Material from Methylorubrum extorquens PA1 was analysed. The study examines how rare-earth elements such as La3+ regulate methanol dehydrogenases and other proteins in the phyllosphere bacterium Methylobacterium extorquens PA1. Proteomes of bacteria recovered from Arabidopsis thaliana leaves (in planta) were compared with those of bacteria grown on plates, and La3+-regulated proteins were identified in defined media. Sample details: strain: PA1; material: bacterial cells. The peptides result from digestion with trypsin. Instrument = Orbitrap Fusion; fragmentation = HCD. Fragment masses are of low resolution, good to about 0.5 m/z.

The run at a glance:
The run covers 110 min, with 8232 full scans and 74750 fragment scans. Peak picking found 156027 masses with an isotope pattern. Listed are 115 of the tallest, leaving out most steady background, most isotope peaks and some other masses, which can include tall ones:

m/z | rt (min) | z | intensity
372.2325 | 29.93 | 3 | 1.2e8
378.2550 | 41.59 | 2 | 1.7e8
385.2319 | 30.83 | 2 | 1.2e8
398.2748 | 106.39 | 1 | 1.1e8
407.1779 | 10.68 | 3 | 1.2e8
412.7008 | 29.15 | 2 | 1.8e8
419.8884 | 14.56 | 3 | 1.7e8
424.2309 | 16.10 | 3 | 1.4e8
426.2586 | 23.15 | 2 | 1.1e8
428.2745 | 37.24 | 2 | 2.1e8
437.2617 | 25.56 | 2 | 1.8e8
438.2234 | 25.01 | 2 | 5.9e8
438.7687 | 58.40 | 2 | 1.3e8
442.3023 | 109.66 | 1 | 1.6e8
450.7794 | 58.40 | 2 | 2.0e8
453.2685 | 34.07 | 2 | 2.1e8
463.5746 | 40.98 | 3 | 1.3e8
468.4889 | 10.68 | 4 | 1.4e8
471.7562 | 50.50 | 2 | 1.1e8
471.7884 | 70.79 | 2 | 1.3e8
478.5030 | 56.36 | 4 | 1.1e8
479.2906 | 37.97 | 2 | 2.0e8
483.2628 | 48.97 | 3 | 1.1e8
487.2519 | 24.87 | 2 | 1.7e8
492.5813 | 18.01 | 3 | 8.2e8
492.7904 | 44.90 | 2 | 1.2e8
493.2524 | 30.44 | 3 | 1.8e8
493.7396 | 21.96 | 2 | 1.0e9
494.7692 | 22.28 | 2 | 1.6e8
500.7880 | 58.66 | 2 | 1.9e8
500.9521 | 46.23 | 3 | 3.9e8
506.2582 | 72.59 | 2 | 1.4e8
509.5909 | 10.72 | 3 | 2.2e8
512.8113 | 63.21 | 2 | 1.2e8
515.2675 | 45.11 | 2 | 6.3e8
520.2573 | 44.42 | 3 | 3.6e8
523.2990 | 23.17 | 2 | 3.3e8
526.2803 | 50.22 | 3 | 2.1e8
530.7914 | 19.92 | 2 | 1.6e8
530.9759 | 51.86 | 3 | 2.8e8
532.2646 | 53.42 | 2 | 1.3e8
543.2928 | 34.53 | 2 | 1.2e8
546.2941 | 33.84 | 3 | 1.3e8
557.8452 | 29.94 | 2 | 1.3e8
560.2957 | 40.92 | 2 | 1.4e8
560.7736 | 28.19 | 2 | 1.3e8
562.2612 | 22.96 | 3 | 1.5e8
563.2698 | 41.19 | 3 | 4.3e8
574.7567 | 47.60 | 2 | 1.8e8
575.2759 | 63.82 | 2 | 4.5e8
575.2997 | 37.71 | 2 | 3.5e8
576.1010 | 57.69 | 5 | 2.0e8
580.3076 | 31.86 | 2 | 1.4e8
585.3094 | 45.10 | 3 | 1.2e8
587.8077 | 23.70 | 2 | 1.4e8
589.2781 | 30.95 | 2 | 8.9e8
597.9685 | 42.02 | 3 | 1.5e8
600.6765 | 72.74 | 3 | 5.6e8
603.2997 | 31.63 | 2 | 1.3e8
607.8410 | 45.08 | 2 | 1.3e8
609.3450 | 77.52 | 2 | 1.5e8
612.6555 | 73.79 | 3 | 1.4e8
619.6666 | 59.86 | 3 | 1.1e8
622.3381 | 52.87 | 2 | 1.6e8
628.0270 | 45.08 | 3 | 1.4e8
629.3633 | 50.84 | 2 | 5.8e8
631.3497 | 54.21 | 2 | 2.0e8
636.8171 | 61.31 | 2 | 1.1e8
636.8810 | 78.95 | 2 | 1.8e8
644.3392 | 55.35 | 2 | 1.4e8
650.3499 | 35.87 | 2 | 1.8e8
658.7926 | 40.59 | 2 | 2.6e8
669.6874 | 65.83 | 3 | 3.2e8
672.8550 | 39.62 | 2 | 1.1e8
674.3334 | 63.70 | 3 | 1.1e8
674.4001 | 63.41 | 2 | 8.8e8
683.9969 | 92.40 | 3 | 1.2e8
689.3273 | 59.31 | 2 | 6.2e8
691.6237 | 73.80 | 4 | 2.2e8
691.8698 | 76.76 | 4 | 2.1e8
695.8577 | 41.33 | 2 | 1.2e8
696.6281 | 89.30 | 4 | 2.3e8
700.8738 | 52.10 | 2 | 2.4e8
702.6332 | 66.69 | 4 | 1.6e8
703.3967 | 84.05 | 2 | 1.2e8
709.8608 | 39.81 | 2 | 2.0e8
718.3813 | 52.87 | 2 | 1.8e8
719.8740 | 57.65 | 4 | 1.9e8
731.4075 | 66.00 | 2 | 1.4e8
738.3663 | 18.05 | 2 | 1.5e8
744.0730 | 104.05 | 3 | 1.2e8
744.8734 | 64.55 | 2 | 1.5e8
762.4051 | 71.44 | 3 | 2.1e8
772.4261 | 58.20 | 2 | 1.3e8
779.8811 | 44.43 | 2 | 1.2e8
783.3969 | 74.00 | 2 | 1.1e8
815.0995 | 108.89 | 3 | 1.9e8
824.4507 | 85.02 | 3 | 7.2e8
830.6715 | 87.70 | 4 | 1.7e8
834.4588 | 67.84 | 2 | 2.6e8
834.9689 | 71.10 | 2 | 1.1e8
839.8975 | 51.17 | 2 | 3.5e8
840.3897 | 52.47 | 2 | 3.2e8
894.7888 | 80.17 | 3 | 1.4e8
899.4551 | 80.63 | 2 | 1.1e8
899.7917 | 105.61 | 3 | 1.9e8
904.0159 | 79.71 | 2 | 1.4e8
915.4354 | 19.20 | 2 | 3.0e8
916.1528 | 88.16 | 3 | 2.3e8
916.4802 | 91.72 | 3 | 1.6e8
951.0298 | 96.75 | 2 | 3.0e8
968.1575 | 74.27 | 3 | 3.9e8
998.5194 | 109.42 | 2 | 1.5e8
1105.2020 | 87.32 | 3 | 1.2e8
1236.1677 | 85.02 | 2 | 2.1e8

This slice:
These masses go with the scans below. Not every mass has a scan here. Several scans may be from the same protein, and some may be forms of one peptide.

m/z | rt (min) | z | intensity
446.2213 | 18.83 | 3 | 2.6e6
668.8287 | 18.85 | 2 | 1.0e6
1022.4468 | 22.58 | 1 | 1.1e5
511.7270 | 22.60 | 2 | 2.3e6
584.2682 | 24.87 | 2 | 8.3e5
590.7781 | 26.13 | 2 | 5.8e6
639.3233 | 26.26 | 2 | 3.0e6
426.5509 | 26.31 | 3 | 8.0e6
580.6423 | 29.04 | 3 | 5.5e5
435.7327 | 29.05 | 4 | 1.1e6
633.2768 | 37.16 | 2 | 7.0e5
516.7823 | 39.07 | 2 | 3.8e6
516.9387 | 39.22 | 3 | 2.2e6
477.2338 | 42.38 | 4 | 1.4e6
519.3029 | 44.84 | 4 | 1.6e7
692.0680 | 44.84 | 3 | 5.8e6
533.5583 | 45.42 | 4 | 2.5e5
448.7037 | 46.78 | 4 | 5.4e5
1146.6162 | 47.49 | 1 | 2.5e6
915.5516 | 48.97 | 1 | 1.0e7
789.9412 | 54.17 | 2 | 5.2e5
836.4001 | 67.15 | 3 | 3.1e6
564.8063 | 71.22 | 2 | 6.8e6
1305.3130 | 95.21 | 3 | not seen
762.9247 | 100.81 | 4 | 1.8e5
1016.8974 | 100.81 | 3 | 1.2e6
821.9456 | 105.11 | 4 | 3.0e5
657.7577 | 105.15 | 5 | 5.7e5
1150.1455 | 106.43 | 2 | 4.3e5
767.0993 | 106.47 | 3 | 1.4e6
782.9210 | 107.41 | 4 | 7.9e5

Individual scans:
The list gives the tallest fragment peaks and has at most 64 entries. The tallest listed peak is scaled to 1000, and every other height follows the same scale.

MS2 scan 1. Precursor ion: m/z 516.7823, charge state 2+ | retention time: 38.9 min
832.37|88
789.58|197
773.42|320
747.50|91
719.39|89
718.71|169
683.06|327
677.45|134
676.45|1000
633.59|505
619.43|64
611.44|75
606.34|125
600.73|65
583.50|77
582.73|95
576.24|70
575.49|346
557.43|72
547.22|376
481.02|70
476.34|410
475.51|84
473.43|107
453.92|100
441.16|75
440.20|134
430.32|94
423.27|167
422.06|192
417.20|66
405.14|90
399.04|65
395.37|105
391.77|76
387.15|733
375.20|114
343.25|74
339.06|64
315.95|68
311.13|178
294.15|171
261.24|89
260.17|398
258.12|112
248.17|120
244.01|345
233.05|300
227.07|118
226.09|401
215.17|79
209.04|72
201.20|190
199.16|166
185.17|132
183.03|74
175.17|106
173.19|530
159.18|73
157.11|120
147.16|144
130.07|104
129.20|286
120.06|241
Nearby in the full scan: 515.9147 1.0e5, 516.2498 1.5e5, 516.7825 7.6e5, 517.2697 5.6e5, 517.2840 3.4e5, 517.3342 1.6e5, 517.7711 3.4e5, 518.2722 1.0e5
Fragment matches: 147.16 (y1+ +K) | 260.17 (y2+ +I) | 375.20 (y3+ +D) | 476.34 (y4+ +T) | 575.49 (y5+ +V) | 676.45 (y6+ +T) | 789.58 (y7+ +I) | 395.37 (y7++) | 244.01 (b2+ +EN) | 773.42 (b7+) | 129.20 (y1-H2O+) | 226.09 (b2-H2O+) | 440.20 (b4-H2O+) | 430.32 (a4+) | 677.45 (y6+ M+1)
Proposed peptides:
- ENITVTDIK (prob. 0.99)
Protein: NAD-dependent malic enzyme (dme, A0A1S1P810, Methylorubrum extorquens)

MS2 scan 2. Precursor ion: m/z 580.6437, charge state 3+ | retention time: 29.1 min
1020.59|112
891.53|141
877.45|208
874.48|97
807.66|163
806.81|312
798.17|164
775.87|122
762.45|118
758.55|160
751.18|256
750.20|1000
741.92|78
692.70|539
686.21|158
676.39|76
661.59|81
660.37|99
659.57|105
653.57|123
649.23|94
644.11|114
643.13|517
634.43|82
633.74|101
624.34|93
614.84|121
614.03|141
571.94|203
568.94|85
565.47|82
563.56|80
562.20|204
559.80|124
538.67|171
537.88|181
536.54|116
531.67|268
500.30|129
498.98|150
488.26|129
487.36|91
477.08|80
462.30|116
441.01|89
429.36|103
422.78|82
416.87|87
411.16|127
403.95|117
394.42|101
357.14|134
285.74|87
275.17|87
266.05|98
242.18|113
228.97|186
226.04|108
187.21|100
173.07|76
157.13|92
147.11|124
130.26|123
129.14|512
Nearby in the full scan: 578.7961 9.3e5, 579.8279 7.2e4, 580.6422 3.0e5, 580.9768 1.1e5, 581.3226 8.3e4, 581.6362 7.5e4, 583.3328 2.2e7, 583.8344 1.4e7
Fragment matches: 147.11 (y1+ +K) | 275.17 (y2+ +K) | 891.53 (y7+) | 643.13 (y11++) | 692.70 (y12++ +V) | 750.20 (y13++ +D) | 806.81 (y14++ +L) | 129.14 (b2+ +GA) | 242.18 (b3+ +L) | 357.14 (b4+ +D) | 874.48 (y7-NH3+)
Proposed peptides:
- GALDVGAHKINEEMKK (prob. 0.99)
Protein: NAD-dependent malic enzyme (dme, A0A1S1P810, Methylorubrum extorquens)

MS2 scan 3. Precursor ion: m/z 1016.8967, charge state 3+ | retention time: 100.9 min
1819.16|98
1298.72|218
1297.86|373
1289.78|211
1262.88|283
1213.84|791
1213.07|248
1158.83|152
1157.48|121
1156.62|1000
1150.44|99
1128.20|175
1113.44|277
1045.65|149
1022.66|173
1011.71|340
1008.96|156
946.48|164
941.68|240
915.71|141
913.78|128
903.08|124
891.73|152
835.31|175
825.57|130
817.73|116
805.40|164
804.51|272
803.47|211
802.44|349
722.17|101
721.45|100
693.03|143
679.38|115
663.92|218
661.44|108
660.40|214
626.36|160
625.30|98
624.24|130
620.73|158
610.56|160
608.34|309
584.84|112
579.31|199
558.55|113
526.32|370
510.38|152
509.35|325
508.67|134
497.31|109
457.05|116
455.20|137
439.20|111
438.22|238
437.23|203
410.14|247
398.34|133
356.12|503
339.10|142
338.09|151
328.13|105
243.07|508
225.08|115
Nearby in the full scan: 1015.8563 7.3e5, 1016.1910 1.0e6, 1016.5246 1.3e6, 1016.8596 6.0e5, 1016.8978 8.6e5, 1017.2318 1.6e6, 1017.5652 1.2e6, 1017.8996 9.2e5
Fragment matches: 660.40 (y6+) | 946.48 (y9+ +ASK) | 1156.62 (y11+ +PL) | 1213.84 (y12+ +G) | 663.92 (y13++ +I) | 835.31 (y17++) | 891.73 (y18++ +L) | 1213.07 (y25++) | 1297.86 (y27++ +AV) | 243.07 (b2+ +QN) | 356.12 (b3+ +L) | 455.20 (b4+ +V) | 526.32 (b5+ +A) | 825.57 (b8+ +VLS) | 584.84 (b12++) | 804.51 (b17++) | 225.08 (b2-H2O+) | 338.09 (b3-H2O+) | 437.23 (b4-H2O+) | 509.35 (b5-NH3+) | 608.34 (b6-NH3+) | 328.13 (a3+) | 438.22 (b4-NH3+ or y8++) | 721.45 (b7-NH3+ or y14++) | 661.44 (y6+ M+1) | 1157.48 (y11+ M+1)
Proposed peptides:
- QNLVAVLSNGTAVLGLGDIGPLASKPVMEGK (prob. 0.99)
Protein: NAD-dependent malic enzyme (dme, A0A1S1P810, Methylorubrum extorquens)

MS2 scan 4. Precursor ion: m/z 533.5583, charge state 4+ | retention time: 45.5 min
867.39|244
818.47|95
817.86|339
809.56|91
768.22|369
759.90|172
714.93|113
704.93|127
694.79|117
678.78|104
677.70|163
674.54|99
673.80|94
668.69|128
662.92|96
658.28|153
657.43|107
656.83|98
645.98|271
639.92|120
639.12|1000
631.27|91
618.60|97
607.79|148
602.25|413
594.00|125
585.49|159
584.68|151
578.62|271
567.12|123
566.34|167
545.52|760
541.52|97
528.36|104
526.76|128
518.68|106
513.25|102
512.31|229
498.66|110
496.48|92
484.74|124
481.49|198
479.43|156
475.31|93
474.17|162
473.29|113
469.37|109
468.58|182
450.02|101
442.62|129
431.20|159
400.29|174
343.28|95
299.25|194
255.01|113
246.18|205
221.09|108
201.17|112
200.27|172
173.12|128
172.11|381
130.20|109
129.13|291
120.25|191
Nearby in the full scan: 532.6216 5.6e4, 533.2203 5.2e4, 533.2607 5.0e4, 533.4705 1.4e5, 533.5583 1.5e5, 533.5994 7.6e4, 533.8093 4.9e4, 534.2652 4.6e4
Fragment matches: 645.98 (y12++) | 768.22 (y14++ +ED) | 817.86 (y15++ +V) | 545.52 (y15+++) | 602.25 (y17+++ +AV) | 129.13 (b1+ +[Carbamidomethyl]-A) | 566.34 (y5-H2O+) | 172.11 (a2+) | 200.27 (b2+ or b4++)
Proposed peptides:
- [Carbamidomethyl]-AAQAVVEDGVARPILVGRPR (prob. 0.30)
Protein: NAD-dependent malic enzyme (dme, A0A1S1P810, Methylorubrum extorquens), if the peptide is right

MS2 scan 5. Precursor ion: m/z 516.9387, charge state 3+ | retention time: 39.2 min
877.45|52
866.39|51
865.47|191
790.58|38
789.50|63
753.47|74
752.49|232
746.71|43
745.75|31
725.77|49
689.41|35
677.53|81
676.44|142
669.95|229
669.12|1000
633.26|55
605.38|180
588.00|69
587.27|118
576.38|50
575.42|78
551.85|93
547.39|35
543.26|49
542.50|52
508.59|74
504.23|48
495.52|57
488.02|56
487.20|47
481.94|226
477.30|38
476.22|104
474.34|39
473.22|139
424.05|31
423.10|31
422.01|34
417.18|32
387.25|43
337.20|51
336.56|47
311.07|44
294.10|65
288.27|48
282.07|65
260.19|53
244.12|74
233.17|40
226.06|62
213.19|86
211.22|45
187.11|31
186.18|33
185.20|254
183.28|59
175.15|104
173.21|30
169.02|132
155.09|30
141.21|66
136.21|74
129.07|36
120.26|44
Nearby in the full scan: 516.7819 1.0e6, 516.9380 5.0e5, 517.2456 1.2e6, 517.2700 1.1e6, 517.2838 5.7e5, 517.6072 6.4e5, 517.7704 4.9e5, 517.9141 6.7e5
Fragment matches: 175.15 (y1+ +R) | 288.27 (y2+ +L) | 387.25 (y3+ +V) | 551.85 (y9++) | 587.27 (y10++ +A) | 669.12 (y11++ +Y) | 213.19 (b2+ +VI) | 633.26 (b6+) | 877.45 (b8+ +ED) | 185.20 (a2+) | 136.21 (Imm-Y)
Proposed peptides:
- VIYAEGEDERVLR (prob. 0.99)
Protein: NAD-dependent malic enzyme (dme, A0A1S1P810, Methylorubrum extorquens)

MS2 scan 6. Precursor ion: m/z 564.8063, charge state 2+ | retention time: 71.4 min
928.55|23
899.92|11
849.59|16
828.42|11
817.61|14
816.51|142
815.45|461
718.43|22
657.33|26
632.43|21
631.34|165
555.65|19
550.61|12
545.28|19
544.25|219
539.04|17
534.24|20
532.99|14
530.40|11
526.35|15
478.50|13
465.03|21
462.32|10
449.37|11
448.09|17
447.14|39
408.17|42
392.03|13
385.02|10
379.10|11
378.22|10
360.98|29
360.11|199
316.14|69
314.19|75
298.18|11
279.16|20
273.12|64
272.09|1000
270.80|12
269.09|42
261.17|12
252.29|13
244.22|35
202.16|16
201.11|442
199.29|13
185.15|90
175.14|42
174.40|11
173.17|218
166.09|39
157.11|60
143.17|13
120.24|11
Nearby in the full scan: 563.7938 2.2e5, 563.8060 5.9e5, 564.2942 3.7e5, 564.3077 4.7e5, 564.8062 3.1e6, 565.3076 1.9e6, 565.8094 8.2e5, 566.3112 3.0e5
Fragment matches: 175.14 (y1+ +R) | 272.09 (y2+ +P) | 534.24 (y4+ +FD) | 631.34 (y5+ +P) | 316.14 (y5++) | 718.43 (y6+ +S) | 360.11 (y6++) | 815.45 (y7+ +P) | 408.17 (y7++) | 928.55 (y8+ +I) | 465.03 (y8++) | 201.11 (b2+ +SL) | 314.19 (b3+ +I) | 157.11 (y1-H2O+) | 173.17 (a2+) | 632.43 (y5+ M+1) | 816.51 (y7+ M+1)
Proposed peptides:
- SLIPSPFDPR (prob. 0.99)
Protein: NAD-dependent malic enzyme (dme, A0A1S1P810, Methylorubrum extorquens)

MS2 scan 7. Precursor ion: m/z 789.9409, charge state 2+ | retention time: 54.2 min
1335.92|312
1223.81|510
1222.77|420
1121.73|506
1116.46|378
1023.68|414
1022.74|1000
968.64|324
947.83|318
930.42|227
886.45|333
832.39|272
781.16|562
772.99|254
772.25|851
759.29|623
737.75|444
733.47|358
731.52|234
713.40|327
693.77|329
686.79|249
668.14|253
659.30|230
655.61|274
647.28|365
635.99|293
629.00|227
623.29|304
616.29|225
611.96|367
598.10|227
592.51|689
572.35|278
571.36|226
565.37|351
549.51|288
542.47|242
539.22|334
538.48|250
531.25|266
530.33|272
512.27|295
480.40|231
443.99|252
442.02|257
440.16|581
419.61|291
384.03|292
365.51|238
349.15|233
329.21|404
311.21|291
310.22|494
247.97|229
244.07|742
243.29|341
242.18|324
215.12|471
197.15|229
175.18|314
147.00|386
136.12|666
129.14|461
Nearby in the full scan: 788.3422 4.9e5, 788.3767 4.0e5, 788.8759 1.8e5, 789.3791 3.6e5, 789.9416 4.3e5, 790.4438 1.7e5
Compared with scan 1, this peptide measures about 546.32 Da heavier. Shared peaks include scan 1's b2+ and y1+. Moved by the same mass: that scan's y4+ to 1022.74 (y9+ here), y5+ to 1121.73 (y10+ here), y6+ to 1222.77 (y11+ here), y7+ to 1335.92 (y12+ here).
Fragment matches: 147.00 (y1+ +K) | 310.22 (y2+ +Y) | 565.37 (y5+ +GVV) | 1022.74 (y9+) | 1121.73 (y10+ +V) | 1222.77 (y11+ +T) | 611.96 (y11++) | 1335.92 (y12+ +I) | 244.07 (b2+ +EN) | 886.45 (b8+) | 129.14 (y1-H2O+) | 440.16 (b4-H2O+) | 329.21 (a3+) | 781.16 (p-H2O++) | 136.12 (Imm-Y) | 1023.68 (y9+ M+1)
Proposed peptides:
- ENITVTDIKGVVYK (prob. 0.99)
Protein: NAD-dependent malic enzyme (dme, A0A1S1P810, Methylorubrum extorquens)

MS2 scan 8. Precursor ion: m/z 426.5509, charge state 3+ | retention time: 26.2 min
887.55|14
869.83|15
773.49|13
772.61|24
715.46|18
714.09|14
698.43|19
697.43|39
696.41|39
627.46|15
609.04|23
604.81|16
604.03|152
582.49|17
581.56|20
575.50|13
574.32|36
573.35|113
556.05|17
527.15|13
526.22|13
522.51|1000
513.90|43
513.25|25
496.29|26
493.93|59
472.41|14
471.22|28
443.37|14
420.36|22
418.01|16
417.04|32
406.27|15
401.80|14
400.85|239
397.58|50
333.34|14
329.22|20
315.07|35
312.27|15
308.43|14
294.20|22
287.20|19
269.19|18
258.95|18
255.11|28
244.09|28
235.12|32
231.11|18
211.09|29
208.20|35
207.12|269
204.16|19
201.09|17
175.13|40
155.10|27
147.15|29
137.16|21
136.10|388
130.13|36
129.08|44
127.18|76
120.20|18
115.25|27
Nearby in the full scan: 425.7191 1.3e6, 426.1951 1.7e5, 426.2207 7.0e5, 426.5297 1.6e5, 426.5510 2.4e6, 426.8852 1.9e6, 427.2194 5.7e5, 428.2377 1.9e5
Fragment matches: 175.13 (y1+ +R) | 573.35 (y5+) | 400.85 (y7++ +AR) | 493.93 (y9++ +GE) | 522.51 (y10++ +G) | 604.03 (y11++ +Y) | 235.12 (b2+ +AY) | 255.11 (y2-NH3+) | 207.12 (a2+) | 136.10 (Imm-Y) | 574.32 (y5+ M+1)
Proposed peptides:
- AYGGEARPFGPR (prob. 0.99)
Protein: NAD-dependent malic enzyme (dme, A0A1S1P810, Methylorubrum extorquens)

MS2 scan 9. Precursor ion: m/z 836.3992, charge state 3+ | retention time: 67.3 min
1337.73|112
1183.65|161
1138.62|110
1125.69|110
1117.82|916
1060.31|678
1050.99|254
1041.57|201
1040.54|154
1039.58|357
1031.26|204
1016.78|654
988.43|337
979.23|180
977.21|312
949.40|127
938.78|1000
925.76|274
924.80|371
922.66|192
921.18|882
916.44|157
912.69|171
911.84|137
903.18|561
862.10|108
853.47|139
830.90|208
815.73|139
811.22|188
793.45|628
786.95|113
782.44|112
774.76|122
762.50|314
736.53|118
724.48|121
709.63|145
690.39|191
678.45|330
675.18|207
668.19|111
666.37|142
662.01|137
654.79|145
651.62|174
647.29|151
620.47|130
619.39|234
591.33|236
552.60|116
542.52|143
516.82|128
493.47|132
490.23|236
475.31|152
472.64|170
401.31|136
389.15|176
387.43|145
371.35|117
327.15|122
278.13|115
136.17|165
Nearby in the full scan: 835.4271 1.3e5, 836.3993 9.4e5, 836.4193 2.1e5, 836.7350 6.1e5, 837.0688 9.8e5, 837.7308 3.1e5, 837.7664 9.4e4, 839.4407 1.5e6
Fragment matches: 490.23 (y4+) | 619.39 (y5+ +E) | 690.39 (y6+ +A) | 853.47 (y7+ +Y) | 1039.58 (y9+ +DA) | 903.18 (y16++) | 938.78 (y17++ +A) | 988.43 (y18++ +V) | 1016.78 (y19++ +G) | 1060.31 (y20++ +S) | 1117.82 (y21++ +D) | 389.15 (b4+) | 916.44 (b10+) | 678.45 (b14++) | 979.23 (y18-H2O++) | 1337.73 (b14-H2O+) | 136.17 (Imm-Y) | 1040.54 (y9+ M+1)
Proposed peptides:
- AAMDSGVAGRPVENIDAYAESLDR (prob. 0.99)
Protein: NAD-dependent malic enzyme (dme, A0A1S1P810, Methylorubrum extorquens)

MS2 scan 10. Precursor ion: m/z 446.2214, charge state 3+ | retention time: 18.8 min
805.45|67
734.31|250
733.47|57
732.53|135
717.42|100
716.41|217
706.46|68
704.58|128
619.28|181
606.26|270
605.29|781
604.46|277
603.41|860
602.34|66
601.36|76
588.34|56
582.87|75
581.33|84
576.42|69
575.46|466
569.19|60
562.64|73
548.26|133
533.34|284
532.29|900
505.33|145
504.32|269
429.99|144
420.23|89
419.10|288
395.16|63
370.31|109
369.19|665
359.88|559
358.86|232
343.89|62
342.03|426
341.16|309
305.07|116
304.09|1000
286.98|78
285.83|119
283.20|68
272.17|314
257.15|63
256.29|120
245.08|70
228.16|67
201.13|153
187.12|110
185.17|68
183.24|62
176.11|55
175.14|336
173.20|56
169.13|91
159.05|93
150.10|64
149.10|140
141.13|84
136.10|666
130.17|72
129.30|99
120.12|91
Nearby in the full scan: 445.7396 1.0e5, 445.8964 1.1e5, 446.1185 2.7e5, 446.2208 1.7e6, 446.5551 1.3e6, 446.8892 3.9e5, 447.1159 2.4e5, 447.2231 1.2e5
Fragment matches: 175.14 (y1+ +R) | 304.09 (y2+ +E) | 419.10 (y3+ +D) | 548.26 (y4+ +E) | 605.29 (y5+ +G) | 734.31 (y6+ +E) | 805.45 (y7+ +A) | 256.29 (b2+ +RV) | 369.19 (b3+ +I) | 185.17 (b3++) | 532.29 (b4+ +Y) | 603.41 (b5+ +A) | 732.53 (b6+ +E) | 395.16 (b7++ +G) | 228.16 (a2+) | 341.16 (a3+) | 504.32 (a4+) | 136.10 (Imm-Y) | 370.31 (b3+ M+1) | 420.23 (y3+ M+1) | 533.34 (b4+ M+1) | 604.46 (b5+ M+1) | 606.26 (y5+ M+1) | 733.47 (b6+ M+1)
Proposed peptides:
- RVIYAEGEDER (prob. 0.99)
Protein: NAD-dependent malic enzyme (dme, A0A1S1P810, Methylorubrum extorquens)

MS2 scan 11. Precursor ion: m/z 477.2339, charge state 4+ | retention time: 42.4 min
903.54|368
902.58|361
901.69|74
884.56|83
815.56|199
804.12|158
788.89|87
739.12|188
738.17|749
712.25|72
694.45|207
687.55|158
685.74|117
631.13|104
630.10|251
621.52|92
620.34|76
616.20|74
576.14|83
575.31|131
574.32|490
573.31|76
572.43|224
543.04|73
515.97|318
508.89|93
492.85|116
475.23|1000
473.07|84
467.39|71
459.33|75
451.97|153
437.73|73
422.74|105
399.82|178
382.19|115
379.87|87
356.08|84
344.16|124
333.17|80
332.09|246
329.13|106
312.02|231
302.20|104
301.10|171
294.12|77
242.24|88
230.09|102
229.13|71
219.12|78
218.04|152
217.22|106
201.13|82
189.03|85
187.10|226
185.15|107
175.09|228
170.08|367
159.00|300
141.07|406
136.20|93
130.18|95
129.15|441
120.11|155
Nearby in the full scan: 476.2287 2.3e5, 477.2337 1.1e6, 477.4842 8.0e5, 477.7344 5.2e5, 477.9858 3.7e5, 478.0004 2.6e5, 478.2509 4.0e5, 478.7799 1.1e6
Fragment matches: 175.09 (y1+ +R) | 475.23 (y3+ +YH) | 574.32 (y4+ +V) | 687.55 (y5+ +L) | 379.87 (y6++ +A) | 815.56 (y7+ +G) | 902.58 (y8+ +S) | 451.97 (y8++) | 515.97 (y9++ +K) | 572.43 (y10++ +L) | 630.10 (y11++ +D) | 694.45 (y12++ +E) | 738.17 (y13++ +S) | 187.10 (b2+ +AD) | 301.10 (b3+ +N) | 294.12 (y2-H2O+) | 788.89 (b15-H2O++) | 159.00 (a2+) | 620.34 (a6+) | 344.16 (y5++ or y9+++) | 382.19 (y10+++ or b7++) | 473.07 (p-H2O++++) | 136.20 (Imm-Y) | 575.31 (y4+ M+1)
Proposed peptides:
- ADNMSEDLKSGALVYHR (prob. 0.99)
Protein: NAD-dependent malic enzyme (dme, A0A1S1P810, Methylorubrum extorquens)

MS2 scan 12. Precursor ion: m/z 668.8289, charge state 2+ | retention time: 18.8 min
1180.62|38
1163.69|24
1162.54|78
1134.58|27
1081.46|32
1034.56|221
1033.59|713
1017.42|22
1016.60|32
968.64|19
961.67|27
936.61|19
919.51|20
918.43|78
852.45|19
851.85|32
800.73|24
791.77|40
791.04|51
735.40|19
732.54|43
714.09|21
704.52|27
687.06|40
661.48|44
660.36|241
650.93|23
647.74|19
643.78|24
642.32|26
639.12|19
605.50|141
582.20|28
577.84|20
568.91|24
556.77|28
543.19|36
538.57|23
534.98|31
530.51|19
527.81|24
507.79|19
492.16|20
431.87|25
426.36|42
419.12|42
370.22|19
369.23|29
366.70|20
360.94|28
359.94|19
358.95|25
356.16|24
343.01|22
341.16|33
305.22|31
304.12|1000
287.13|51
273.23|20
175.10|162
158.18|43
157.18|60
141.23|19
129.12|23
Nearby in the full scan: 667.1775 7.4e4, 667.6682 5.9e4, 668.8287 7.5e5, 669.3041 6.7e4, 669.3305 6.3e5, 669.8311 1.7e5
The same neutral mass as scan 10, at another charge and at about the same time. Shared peaks include that scan's b3+, b6+, y1+, y2+ and y3+.
Fragment matches: 175.10 (y1+ +R) | 304.12 (y2+ +E) | 419.12 (y3+ +D) | 1081.46 (y9+) | 1180.62 (y10+ +V) | 369.23 (b3+ +RVI) | 732.54 (b6+ +YAE) | 918.43 (b8+ +GE) | 1033.59 (b9+ +D) | 157.18 (y1-H2O+) | 287.13 (y2-NH3+) | 129.12 (a1+) | 1134.58 (a10+) | 919.51 (b8+ M+1) | 1034.56 (b9+ M+1)
Proposed peptides:
- RVIYAEGEDER (prob. 0.99)
Protein: NAD-dependent malic enzyme (dme, A0A1S1P810, Methylorubrum extorquens)

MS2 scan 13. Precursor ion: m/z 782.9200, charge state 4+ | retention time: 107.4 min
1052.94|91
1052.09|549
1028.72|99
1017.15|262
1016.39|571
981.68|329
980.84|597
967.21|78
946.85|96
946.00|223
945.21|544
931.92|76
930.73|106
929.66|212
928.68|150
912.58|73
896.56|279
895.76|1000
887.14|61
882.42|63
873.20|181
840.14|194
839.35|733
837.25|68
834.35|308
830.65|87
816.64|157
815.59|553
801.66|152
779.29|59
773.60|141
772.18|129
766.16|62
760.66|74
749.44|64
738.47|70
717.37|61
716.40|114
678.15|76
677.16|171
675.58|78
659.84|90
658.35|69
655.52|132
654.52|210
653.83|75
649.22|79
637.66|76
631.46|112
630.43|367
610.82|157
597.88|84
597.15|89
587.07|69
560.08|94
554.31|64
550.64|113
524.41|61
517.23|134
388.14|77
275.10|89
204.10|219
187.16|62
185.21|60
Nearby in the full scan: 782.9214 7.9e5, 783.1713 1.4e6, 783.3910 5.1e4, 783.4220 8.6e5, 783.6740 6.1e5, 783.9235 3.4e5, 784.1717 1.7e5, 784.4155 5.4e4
Fragment matches: 204.10 (y2+ +GK) | 275.10 (y3+ +A) | 388.14 (y4+ +L) | 517.23 (y5+ +E) | 630.43 (y6+ +L) | 815.59 (y8+ +NA) | 928.68 (y9+ +L) | 895.76 (b16++) | 945.21 (b17++ +V) | 980.84 (b18++ +A) | 1016.39 (b19++ +A) | 772.18 (b22+++ +AVL) | 187.16 (y2-NH3+) | 839.35 (b7+ or b15++) | 631.46 (y6+ M+1) | 816.64 (y8+ M+1)
Proposed peptides:
- MNIPVFHDDQHGTAIIVAAAVLNALELAGK (prob. 0.90)
Protein: NAD-dependent malic enzyme (dme, A0A1S1P810, Methylorubrum extorquens)

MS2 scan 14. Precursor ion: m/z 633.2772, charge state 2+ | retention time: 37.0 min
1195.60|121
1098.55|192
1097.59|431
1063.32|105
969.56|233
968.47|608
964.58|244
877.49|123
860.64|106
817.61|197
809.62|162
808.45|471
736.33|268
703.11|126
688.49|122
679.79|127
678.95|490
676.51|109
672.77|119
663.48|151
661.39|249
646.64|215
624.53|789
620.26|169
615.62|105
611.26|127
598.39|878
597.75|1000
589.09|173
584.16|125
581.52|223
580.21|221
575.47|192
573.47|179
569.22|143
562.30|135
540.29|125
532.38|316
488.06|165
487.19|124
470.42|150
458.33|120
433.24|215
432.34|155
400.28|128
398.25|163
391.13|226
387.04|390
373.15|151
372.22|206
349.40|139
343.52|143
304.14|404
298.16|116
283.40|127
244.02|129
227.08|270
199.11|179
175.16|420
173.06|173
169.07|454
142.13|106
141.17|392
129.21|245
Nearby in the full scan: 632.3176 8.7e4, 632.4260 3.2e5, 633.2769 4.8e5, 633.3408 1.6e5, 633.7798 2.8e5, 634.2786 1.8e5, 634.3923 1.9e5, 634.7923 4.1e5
Fragment matches: 175.16 (y1+ +R) | 304.14 (y2+ +E) | 433.24 (y3+ +E) | 532.38 (y4+ +V) | 661.39 (y5+ +E) | 808.45 (y6+ +F) | 968.47 (y7+ +C[Carbamidomethyl]) | 1097.59 (y8+ +E) | 597.75 (y9++ +P) | 169.07 (b2+ +AP) | 298.16 (b3+ +E) | 458.33 (b4+ +C[Carbamidomethyl]) | 141.17 (a2+) | 624.53 (p-H2O++) | 809.62 (y6+ M+1) | 969.56 (y7+ M+1) | 1098.55 (y8+ M+1)
Proposed peptides:
- APEC[Carbamidomethyl]FEVEER (prob. 0.99)
Protein: NAD-dependent malic enzyme (dme, A0A1S1P810, Methylorubrum extorquens)

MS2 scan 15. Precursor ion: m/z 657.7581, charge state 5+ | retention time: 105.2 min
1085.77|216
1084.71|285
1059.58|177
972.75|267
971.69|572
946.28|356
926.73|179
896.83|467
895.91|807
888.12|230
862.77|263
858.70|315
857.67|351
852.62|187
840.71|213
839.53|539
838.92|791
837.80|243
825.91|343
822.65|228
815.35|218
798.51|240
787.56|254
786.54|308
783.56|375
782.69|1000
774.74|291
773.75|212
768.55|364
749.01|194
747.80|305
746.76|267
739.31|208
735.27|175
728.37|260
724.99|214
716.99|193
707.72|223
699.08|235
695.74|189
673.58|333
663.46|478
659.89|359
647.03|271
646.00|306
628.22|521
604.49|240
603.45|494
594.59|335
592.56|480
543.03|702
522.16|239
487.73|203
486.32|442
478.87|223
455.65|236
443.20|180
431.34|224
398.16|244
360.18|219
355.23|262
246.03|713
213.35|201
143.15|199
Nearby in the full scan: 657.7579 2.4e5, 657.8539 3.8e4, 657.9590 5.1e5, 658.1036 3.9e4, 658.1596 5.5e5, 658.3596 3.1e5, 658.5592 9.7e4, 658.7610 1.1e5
Relative to scan 13, this peptide measures about 156.10 Da heavier. Shared peaks include that scan's b16++. Shifted by that mass: that scan's y3+ to 431.34 (y4+ here), y5+ to 673.58 (y6+ here), y6+ to 786.54 (y7+ here), y8+ to 971.69 (y9+ here), y9+ to 1084.71 (y10+ here).
Fragment matches: 431.34 (y4+) | 673.58 (y6+ +EL) | 786.54 (y7+ +L) | 857.67 (y8+ +A) | 971.69 (y9+ +N) | 1084.71 (y10+ +L) | 543.03 (y10++) | 628.22 (y12++ +AV) | 663.46 (y13++ +A) | 699.08 (y14++ +A) | 839.53 (b7+) | 782.69 (b14++) | 838.92 (b15++ +I) | 895.91 (b16++ +I) | 852.62 (y17-H2O++) | 888.12 (y18-H2O++) | 840.71 (b7+ M+1) | 972.75 (y9+ M+1) | 1085.77 (y10+ M+1)
Proposed peptides:
- MNIPVFHDDQHGTAIIVAAAVLNALELAGKR (prob. 0.99)
Protein: NAD-dependent malic enzyme (dme, A0A1S1P810, Methylorubrum extorquens)

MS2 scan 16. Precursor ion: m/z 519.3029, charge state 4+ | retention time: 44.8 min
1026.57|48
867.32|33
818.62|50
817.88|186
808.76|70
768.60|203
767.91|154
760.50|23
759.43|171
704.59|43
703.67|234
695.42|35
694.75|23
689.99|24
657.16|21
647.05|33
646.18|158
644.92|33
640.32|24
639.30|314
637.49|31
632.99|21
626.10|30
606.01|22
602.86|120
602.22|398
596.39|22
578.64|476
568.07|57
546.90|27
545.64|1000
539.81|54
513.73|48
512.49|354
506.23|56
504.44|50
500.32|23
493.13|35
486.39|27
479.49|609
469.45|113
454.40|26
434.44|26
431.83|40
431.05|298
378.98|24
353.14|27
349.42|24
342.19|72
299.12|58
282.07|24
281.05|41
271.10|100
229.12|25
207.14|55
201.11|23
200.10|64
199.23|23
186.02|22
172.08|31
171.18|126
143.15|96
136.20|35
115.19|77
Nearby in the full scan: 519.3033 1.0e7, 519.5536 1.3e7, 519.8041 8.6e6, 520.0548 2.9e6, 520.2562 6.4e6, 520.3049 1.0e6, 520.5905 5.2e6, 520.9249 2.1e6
Fragment matches: 568.07 (y10++) | 646.18 (y12++ +GV) | 431.05 (y12+++) | 703.67 (y13++ +D) | 469.45 (y13+++) | 767.91 (y14++ +E) | 512.49 (y14+++) | 817.88 (y15++ +V) | 545.64 (y15+++) | 578.64 (y16+++ +V) | 602.22 (y17+++ +A) | 143.15 (b2+ +AA) | 271.10 (b3+ +Q) | 342.19 (b4+ +A) | 632.99 (b13++) | 115.19 (a2+) | 759.43 (y14-NH3++ or y14-H2O++)
Proposed peptides:
- AAQAVVEDGVARPILVGRPR (prob. 0.99)
Protein: NAD-dependent malic enzyme (dme, A0A1S1P810, Methylorubrum extorquens)

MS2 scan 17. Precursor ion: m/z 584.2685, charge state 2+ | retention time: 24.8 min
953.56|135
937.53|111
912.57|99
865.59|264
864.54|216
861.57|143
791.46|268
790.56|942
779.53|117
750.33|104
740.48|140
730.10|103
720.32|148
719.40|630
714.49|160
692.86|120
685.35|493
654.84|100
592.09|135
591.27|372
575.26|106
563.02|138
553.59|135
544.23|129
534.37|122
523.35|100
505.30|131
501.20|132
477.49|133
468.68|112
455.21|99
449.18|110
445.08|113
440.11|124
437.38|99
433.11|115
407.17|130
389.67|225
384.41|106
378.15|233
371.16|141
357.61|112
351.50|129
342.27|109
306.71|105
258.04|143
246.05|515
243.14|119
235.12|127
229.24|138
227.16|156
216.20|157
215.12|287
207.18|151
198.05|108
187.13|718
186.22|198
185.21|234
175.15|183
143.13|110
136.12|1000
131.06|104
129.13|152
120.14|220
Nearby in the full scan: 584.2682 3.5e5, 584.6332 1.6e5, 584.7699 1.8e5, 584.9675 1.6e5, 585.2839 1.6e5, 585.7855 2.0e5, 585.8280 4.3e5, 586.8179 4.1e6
Fragment matches: 175.15 (y1+ +R) | 246.05 (y2+ +A) | 591.27 (y5+ +ETD) | 719.40 (y6+ +Q) | 790.56 (y7+ +A) | 953.56 (y8+ +Y) | 215.12 (b2+ +DV) | 378.15 (b3+ +Y) | 449.18 (b4+ +A) | 187.13 (a2+) | 575.26 (p-H2O++) | 136.12 (Imm-Y) | 592.09 (y5+ M+1) | 720.32 (y6+ M+1) | 791.46 (y7+ M+1)
Proposed peptides:
- DVYAQETDAR (prob. 0.99)
Protein: NAD-dependent malic enzyme (dme, A0A1S1P810, Methylorubrum extorquens)

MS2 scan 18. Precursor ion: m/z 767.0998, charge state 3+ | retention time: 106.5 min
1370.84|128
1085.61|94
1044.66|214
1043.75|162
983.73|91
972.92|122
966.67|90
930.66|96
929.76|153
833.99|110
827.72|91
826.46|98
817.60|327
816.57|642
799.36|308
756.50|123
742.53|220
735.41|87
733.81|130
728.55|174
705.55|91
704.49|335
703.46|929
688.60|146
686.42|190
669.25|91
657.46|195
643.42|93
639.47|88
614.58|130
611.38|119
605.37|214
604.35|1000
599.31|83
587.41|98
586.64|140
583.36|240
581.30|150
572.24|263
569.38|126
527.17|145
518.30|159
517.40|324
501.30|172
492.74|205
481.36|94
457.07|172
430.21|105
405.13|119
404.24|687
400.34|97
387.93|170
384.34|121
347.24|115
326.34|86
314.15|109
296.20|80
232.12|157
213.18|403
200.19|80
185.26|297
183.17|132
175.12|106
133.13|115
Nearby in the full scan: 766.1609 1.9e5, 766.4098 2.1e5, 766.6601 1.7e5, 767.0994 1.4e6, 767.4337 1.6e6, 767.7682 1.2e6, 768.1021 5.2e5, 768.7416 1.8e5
Fragment matches: 175.12 (y1+ +R) | 347.24 (y3+ +AT) | 404.24 (y4+ +G) | 517.40 (y5+ +L) | 604.35 (y6+ +S) | 703.46 (y7+ +V) | 816.57 (y8+ +L) | 929.76 (y9+ +L) | 1043.75 (y10+ +N) | 213.18 (b2+ +IV) | 314.15 (b3+ +T) | 657.46 (b8+) | 728.55 (b9+ +A) | 983.73 (b12+ +ALA) | 296.20 (b3-H2O+) | 639.47 (b8-H2O+) | 185.26 (a2+) | 799.36 (b17++ or b10+) | 1370.84 (b15+ or y13-NH3+) | 405.13 (y4+ M+1) | 605.37 (y6+ M+1) | 704.49 (y7+ M+1) | 817.60 (y8+ M+1) | 930.66 (y9+ M+1)
Proposed peptides:
- IVTSGAGAAALAC[Carbamidomethyl]LNLLVSLGATR (prob. 0.99)
Protein: NAD-dependent malic enzyme (dme, A0A1S1P810, Methylorubrum extorquens)

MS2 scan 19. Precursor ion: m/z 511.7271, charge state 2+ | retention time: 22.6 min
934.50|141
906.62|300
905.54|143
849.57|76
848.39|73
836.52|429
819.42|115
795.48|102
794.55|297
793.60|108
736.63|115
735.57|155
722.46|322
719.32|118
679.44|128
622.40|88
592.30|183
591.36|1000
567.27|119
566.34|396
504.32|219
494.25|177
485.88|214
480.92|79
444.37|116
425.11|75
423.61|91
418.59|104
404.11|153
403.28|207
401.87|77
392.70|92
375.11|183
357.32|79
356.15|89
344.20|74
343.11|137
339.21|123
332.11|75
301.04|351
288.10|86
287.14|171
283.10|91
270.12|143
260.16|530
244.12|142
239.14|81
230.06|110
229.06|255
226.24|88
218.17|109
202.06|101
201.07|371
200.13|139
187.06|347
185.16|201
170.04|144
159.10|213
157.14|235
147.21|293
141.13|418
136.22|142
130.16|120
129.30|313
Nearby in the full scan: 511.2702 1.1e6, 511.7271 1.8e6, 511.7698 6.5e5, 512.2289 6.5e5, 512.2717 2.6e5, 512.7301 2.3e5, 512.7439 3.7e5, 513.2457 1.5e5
Fragment matches: 147.21 (y1+ +K) | 260.16 (y2+ +L) | 375.11 (y3+ +D) | 504.32 (y4+ +E) | 591.36 (y5+ +S) | 722.46 (y6+ +M) | 836.52 (y7+ +N) | 187.06 (b2+ +AD) | 301.04 (b3+ +N) | 819.42 (y7-NH3+) | 283.10 (b3-H2O+) | 159.10 (a2+) | 848.39 (a8+) | 592.30 (y5+ M+1)
Proposed peptides:
- ADNMSEDLK (prob. 0.99)
Protein: NAD-dependent malic enzyme (dme, A0A1S1P810, Methylorubrum extorquens)

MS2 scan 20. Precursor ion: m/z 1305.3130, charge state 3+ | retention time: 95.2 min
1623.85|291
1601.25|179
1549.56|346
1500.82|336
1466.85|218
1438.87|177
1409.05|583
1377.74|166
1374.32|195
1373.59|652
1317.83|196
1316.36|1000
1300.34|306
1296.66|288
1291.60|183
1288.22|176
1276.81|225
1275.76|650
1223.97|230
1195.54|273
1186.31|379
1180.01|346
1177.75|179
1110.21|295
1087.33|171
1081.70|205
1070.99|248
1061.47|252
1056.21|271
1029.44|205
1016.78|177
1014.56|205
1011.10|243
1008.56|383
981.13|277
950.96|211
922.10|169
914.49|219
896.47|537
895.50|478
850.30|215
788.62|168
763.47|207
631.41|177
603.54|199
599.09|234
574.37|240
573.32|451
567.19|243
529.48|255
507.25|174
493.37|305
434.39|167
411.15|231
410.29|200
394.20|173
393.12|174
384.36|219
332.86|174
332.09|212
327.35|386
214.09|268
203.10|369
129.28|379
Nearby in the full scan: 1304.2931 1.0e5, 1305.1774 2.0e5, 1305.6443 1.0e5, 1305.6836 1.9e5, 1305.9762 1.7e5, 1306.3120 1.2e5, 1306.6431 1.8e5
Fragment matches: 788.62 (y14++) | 950.96 (y17++ +PDL) | 1016.78 (y18++ +M) | 1186.31 (y21++ +PEI) | 1316.36 (y23++ +PY) | 1373.59 (y24++ +N) | 1409.05 (y25++ +A) | 1500.82 (y27++ +AL) | 203.10 (b2+ +MA) | 332.09 (b3+ +E) | 914.49 (b8+) | 1056.21 (b19++) | 214.09 (y2-H2O+) | 896.47 (b8-H2O+) | 1623.85 (b15-NH3+) | 1438.87 (b26-H2O++) | 493.37 (y4+ or b9++)
Proposed peptides:
- MAEKPLIMALANPYPEIMPDLAEQARPDAMIC[Carbamidomethyl]TGR (prob. 0.90)
Protein: NAD-dependent malic enzyme (dme, A0A1S1P810, Methylorubrum extorquens)

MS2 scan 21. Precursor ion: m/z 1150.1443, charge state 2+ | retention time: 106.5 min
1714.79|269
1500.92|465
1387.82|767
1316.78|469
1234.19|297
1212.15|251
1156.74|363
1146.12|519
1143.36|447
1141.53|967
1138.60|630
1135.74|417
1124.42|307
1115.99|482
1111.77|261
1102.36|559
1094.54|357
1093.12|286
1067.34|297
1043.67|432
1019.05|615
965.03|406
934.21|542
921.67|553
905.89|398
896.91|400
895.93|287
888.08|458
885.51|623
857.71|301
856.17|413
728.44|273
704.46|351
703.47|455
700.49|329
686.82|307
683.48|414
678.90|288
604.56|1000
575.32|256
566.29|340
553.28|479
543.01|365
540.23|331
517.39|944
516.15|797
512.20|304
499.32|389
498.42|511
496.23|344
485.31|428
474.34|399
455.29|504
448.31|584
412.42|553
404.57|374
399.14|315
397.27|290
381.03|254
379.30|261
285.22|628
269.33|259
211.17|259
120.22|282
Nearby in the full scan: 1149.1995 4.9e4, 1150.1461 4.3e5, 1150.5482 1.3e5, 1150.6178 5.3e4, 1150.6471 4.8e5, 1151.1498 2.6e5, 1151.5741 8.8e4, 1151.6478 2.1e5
Same neutral mass as scan 18, at another charge and at about the same time. Shared peaks include scan 18's b9+, y5+, y6+, y7+ and y10+.
Fragment matches: 517.39 (y5+) | 604.56 (y6+ +S) | 703.47 (y7+ +V) | 1043.67 (y10+ +NLL) | 1156.74 (y11+ +L) | 1316.78 (y12+ +C[Carbamidomethyl]) | 1387.82 (y13+ +A) | 1500.92 (y14+ +L) | 857.71 (y17++ +AAA) | 921.67 (y19++ +AG) | 728.44 (b9+) | 700.49 (a9+) | 1141.53 (p-H2O++)
Proposed peptides:
- IVTSGAGAAALAC[Carbamidomethyl]LNLLVSLGATR (prob. 0.99)
Protein: NAD-dependent malic enzyme (dme, A0A1S1P810, Methylorubrum extorquens)

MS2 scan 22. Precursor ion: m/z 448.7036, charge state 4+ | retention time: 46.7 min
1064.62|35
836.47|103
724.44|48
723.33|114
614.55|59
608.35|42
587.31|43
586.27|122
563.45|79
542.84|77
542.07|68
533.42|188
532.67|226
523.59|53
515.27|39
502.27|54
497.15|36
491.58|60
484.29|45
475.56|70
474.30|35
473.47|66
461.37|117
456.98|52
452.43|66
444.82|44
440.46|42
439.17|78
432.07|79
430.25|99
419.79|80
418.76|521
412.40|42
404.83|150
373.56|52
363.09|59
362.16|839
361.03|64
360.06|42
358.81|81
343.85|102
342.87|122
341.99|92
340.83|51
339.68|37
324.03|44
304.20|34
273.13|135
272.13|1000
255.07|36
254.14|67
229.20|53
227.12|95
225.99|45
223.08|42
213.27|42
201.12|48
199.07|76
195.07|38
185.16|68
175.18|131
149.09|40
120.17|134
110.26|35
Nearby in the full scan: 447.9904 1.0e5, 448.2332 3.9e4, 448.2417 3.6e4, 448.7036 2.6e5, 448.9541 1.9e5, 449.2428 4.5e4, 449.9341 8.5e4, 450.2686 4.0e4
Fragment matches: 175.18 (y1+ +R) | 272.13 (y2+ +P) | 502.27 (y4+ +DD) | 195.07 (b2+ +HG) | 461.37 (b4+ +EH) | 608.35 (b5+ +F) | 723.33 (b6+ +D) | 362.16 (b6++) | 836.47 (b7+ +L) | 418.76 (b7++) | 1064.62 (b9+ +ID) | 532.67 (b9++) | 484.29 (y4-H2O+) | 120.17 (Imm-F) | 724.44 (b6+ M+1)
Proposed peptides:
- HGEHFDLIDPEDDPR (prob. 0.99)
Protein: NAD-dependent malic enzyme (dme, A0A1S1P810, Methylorubrum extorquens)

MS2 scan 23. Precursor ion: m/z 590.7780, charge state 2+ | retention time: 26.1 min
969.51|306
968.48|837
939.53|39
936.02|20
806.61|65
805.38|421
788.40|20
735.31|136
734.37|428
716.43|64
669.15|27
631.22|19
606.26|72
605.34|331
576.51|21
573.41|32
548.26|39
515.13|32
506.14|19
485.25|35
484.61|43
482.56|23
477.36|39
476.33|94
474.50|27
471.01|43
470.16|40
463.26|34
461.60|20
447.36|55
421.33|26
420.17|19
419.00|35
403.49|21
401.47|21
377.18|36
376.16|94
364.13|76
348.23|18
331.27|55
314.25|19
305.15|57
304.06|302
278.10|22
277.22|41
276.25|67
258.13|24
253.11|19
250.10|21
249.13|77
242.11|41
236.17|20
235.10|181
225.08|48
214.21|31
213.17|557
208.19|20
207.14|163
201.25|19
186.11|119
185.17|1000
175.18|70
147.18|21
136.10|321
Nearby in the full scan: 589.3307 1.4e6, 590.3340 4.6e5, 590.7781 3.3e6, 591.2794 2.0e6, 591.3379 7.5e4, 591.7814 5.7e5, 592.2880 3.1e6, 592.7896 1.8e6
Relative to scan 10, the neutral mass is about 156.10 Da lighter. The peaks in common include that scan's y1+, y2+, y4+, y5+, y6+ and y7+. Shifted by that mass: that scan's b3+ to 213.17 (b2+ here), b4+ to 376.16 (b3+ here), b5+ to 447.36 (b4+ here).
Fragment matches: 175.18 (y1+ +R) | 304.06 (y2+ +E) | 548.26 (y4+ +ED) | 605.34 (y5+ +G) | 734.37 (y6+ +E) | 805.38 (y7+ +A) | 968.48 (y8+ +Y) | 213.17 (b2+ +VI) | 376.16 (b3+ +Y) | 447.36 (b4+ +A) | 716.43 (y6-H2O+) | 788.40 (y7-NH3+) | 185.17 (a2+) | 136.10 (Imm-Y) | 606.26 (y5+ M+1) | 735.31 (y6+ M+1) | 969.51 (y8+ M+1)
Proposed peptides:
- VIYAEGEDER (prob. 0.99)
Protein: NAD-dependent malic enzyme (dme, A0A1S1P810, Methylorubrum extorquens)

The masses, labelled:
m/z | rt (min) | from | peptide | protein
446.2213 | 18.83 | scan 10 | RVIYAEGEDER | dme
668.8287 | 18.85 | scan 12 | RVIYAEGEDER | dme
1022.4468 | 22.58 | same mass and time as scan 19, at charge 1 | ADNMSEDLK | dme
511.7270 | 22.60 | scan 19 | ADNMSEDLK | dme
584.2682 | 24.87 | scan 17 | DVYAQETDAR | dme
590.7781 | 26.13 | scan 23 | VIYAEGEDER | dme
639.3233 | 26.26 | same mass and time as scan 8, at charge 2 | AYGGEARPFGPR | dme
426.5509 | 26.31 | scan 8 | AYGGEARPFGPR | dme
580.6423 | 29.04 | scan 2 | GALDVGAHKINEEMKK | dme
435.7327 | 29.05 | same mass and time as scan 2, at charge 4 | GALDVGAHKINEEMKK | dme
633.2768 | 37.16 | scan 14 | APEC[Carbamidomethyl]FEVEER | dme
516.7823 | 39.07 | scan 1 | ENITVTDIK | dme
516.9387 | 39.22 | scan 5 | VIYAEGEDERVLR | dme
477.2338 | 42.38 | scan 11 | ADNMSEDLKSGALVYHR | dme
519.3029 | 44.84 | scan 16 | AAQAVVEDGVARPILVGRPR | dme
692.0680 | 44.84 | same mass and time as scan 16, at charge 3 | AAQAVVEDGVARPILVGRPR | dme
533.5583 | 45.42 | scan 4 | [Carbamidomethyl]-AAQAVVEDGVARPILVGRPR (only a guess) | dme, if the peptide is right
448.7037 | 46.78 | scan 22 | HGEHFDLIDPEDDPR | dme
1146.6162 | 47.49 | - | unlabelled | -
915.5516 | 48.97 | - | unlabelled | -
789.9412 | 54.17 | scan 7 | ENITVTDIKGVVYK | dme
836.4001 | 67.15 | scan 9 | AAMDSGVAGRPVENIDAYAESLDR | dme
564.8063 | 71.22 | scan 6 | SLIPSPFDPR | dme
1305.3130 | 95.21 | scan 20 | MAEKPLIMALANPYPEIMPDLAEQARPDAMIC[Carbamidomethyl]TGR | dme
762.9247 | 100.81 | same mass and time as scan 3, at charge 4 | QNLVAVLSNGTAVLGLGDIGPLASKPVMEGK | dme
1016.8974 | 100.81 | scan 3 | QNLVAVLSNGTAVLGLGDIGPLASKPVMEGK | dme
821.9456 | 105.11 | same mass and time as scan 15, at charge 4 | MNIPVFHDDQHGTAIIVAAAVLNALELAGKR | dme
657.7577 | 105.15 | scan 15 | MNIPVFHDDQHGTAIIVAAAVLNALELAGKR | dme
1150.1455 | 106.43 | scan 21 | IVTSGAGAAALAC[Carbamidomethyl]LNLLVSLGATR | dme
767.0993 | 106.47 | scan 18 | IVTSGAGAAALAC[Carbamidomethyl]LNLLVSLGATR | dme
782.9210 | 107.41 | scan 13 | MNIPVFHDDQHGTAIIVAAAVLNALELAGK | dme

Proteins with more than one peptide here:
- Scans 1, 2, 3, 5, 6, 7, 8, 9, 10, 11, 12, 13, 14, 15, 16, 17, 18, 19, 20, 21, 22 and 23: 20 peptides of NAD-dependent malic enzyme (dme, A0A1S1P810, Methylorubrum extorquens). These scans cover residues 2-18, 68-98, 144-153, 158-188, 194-231, 242-251, 280-314, 333-348, 369-390, 402-425, 447-480 and 495-509 of its 777 residues. Scan 4 may belong here too.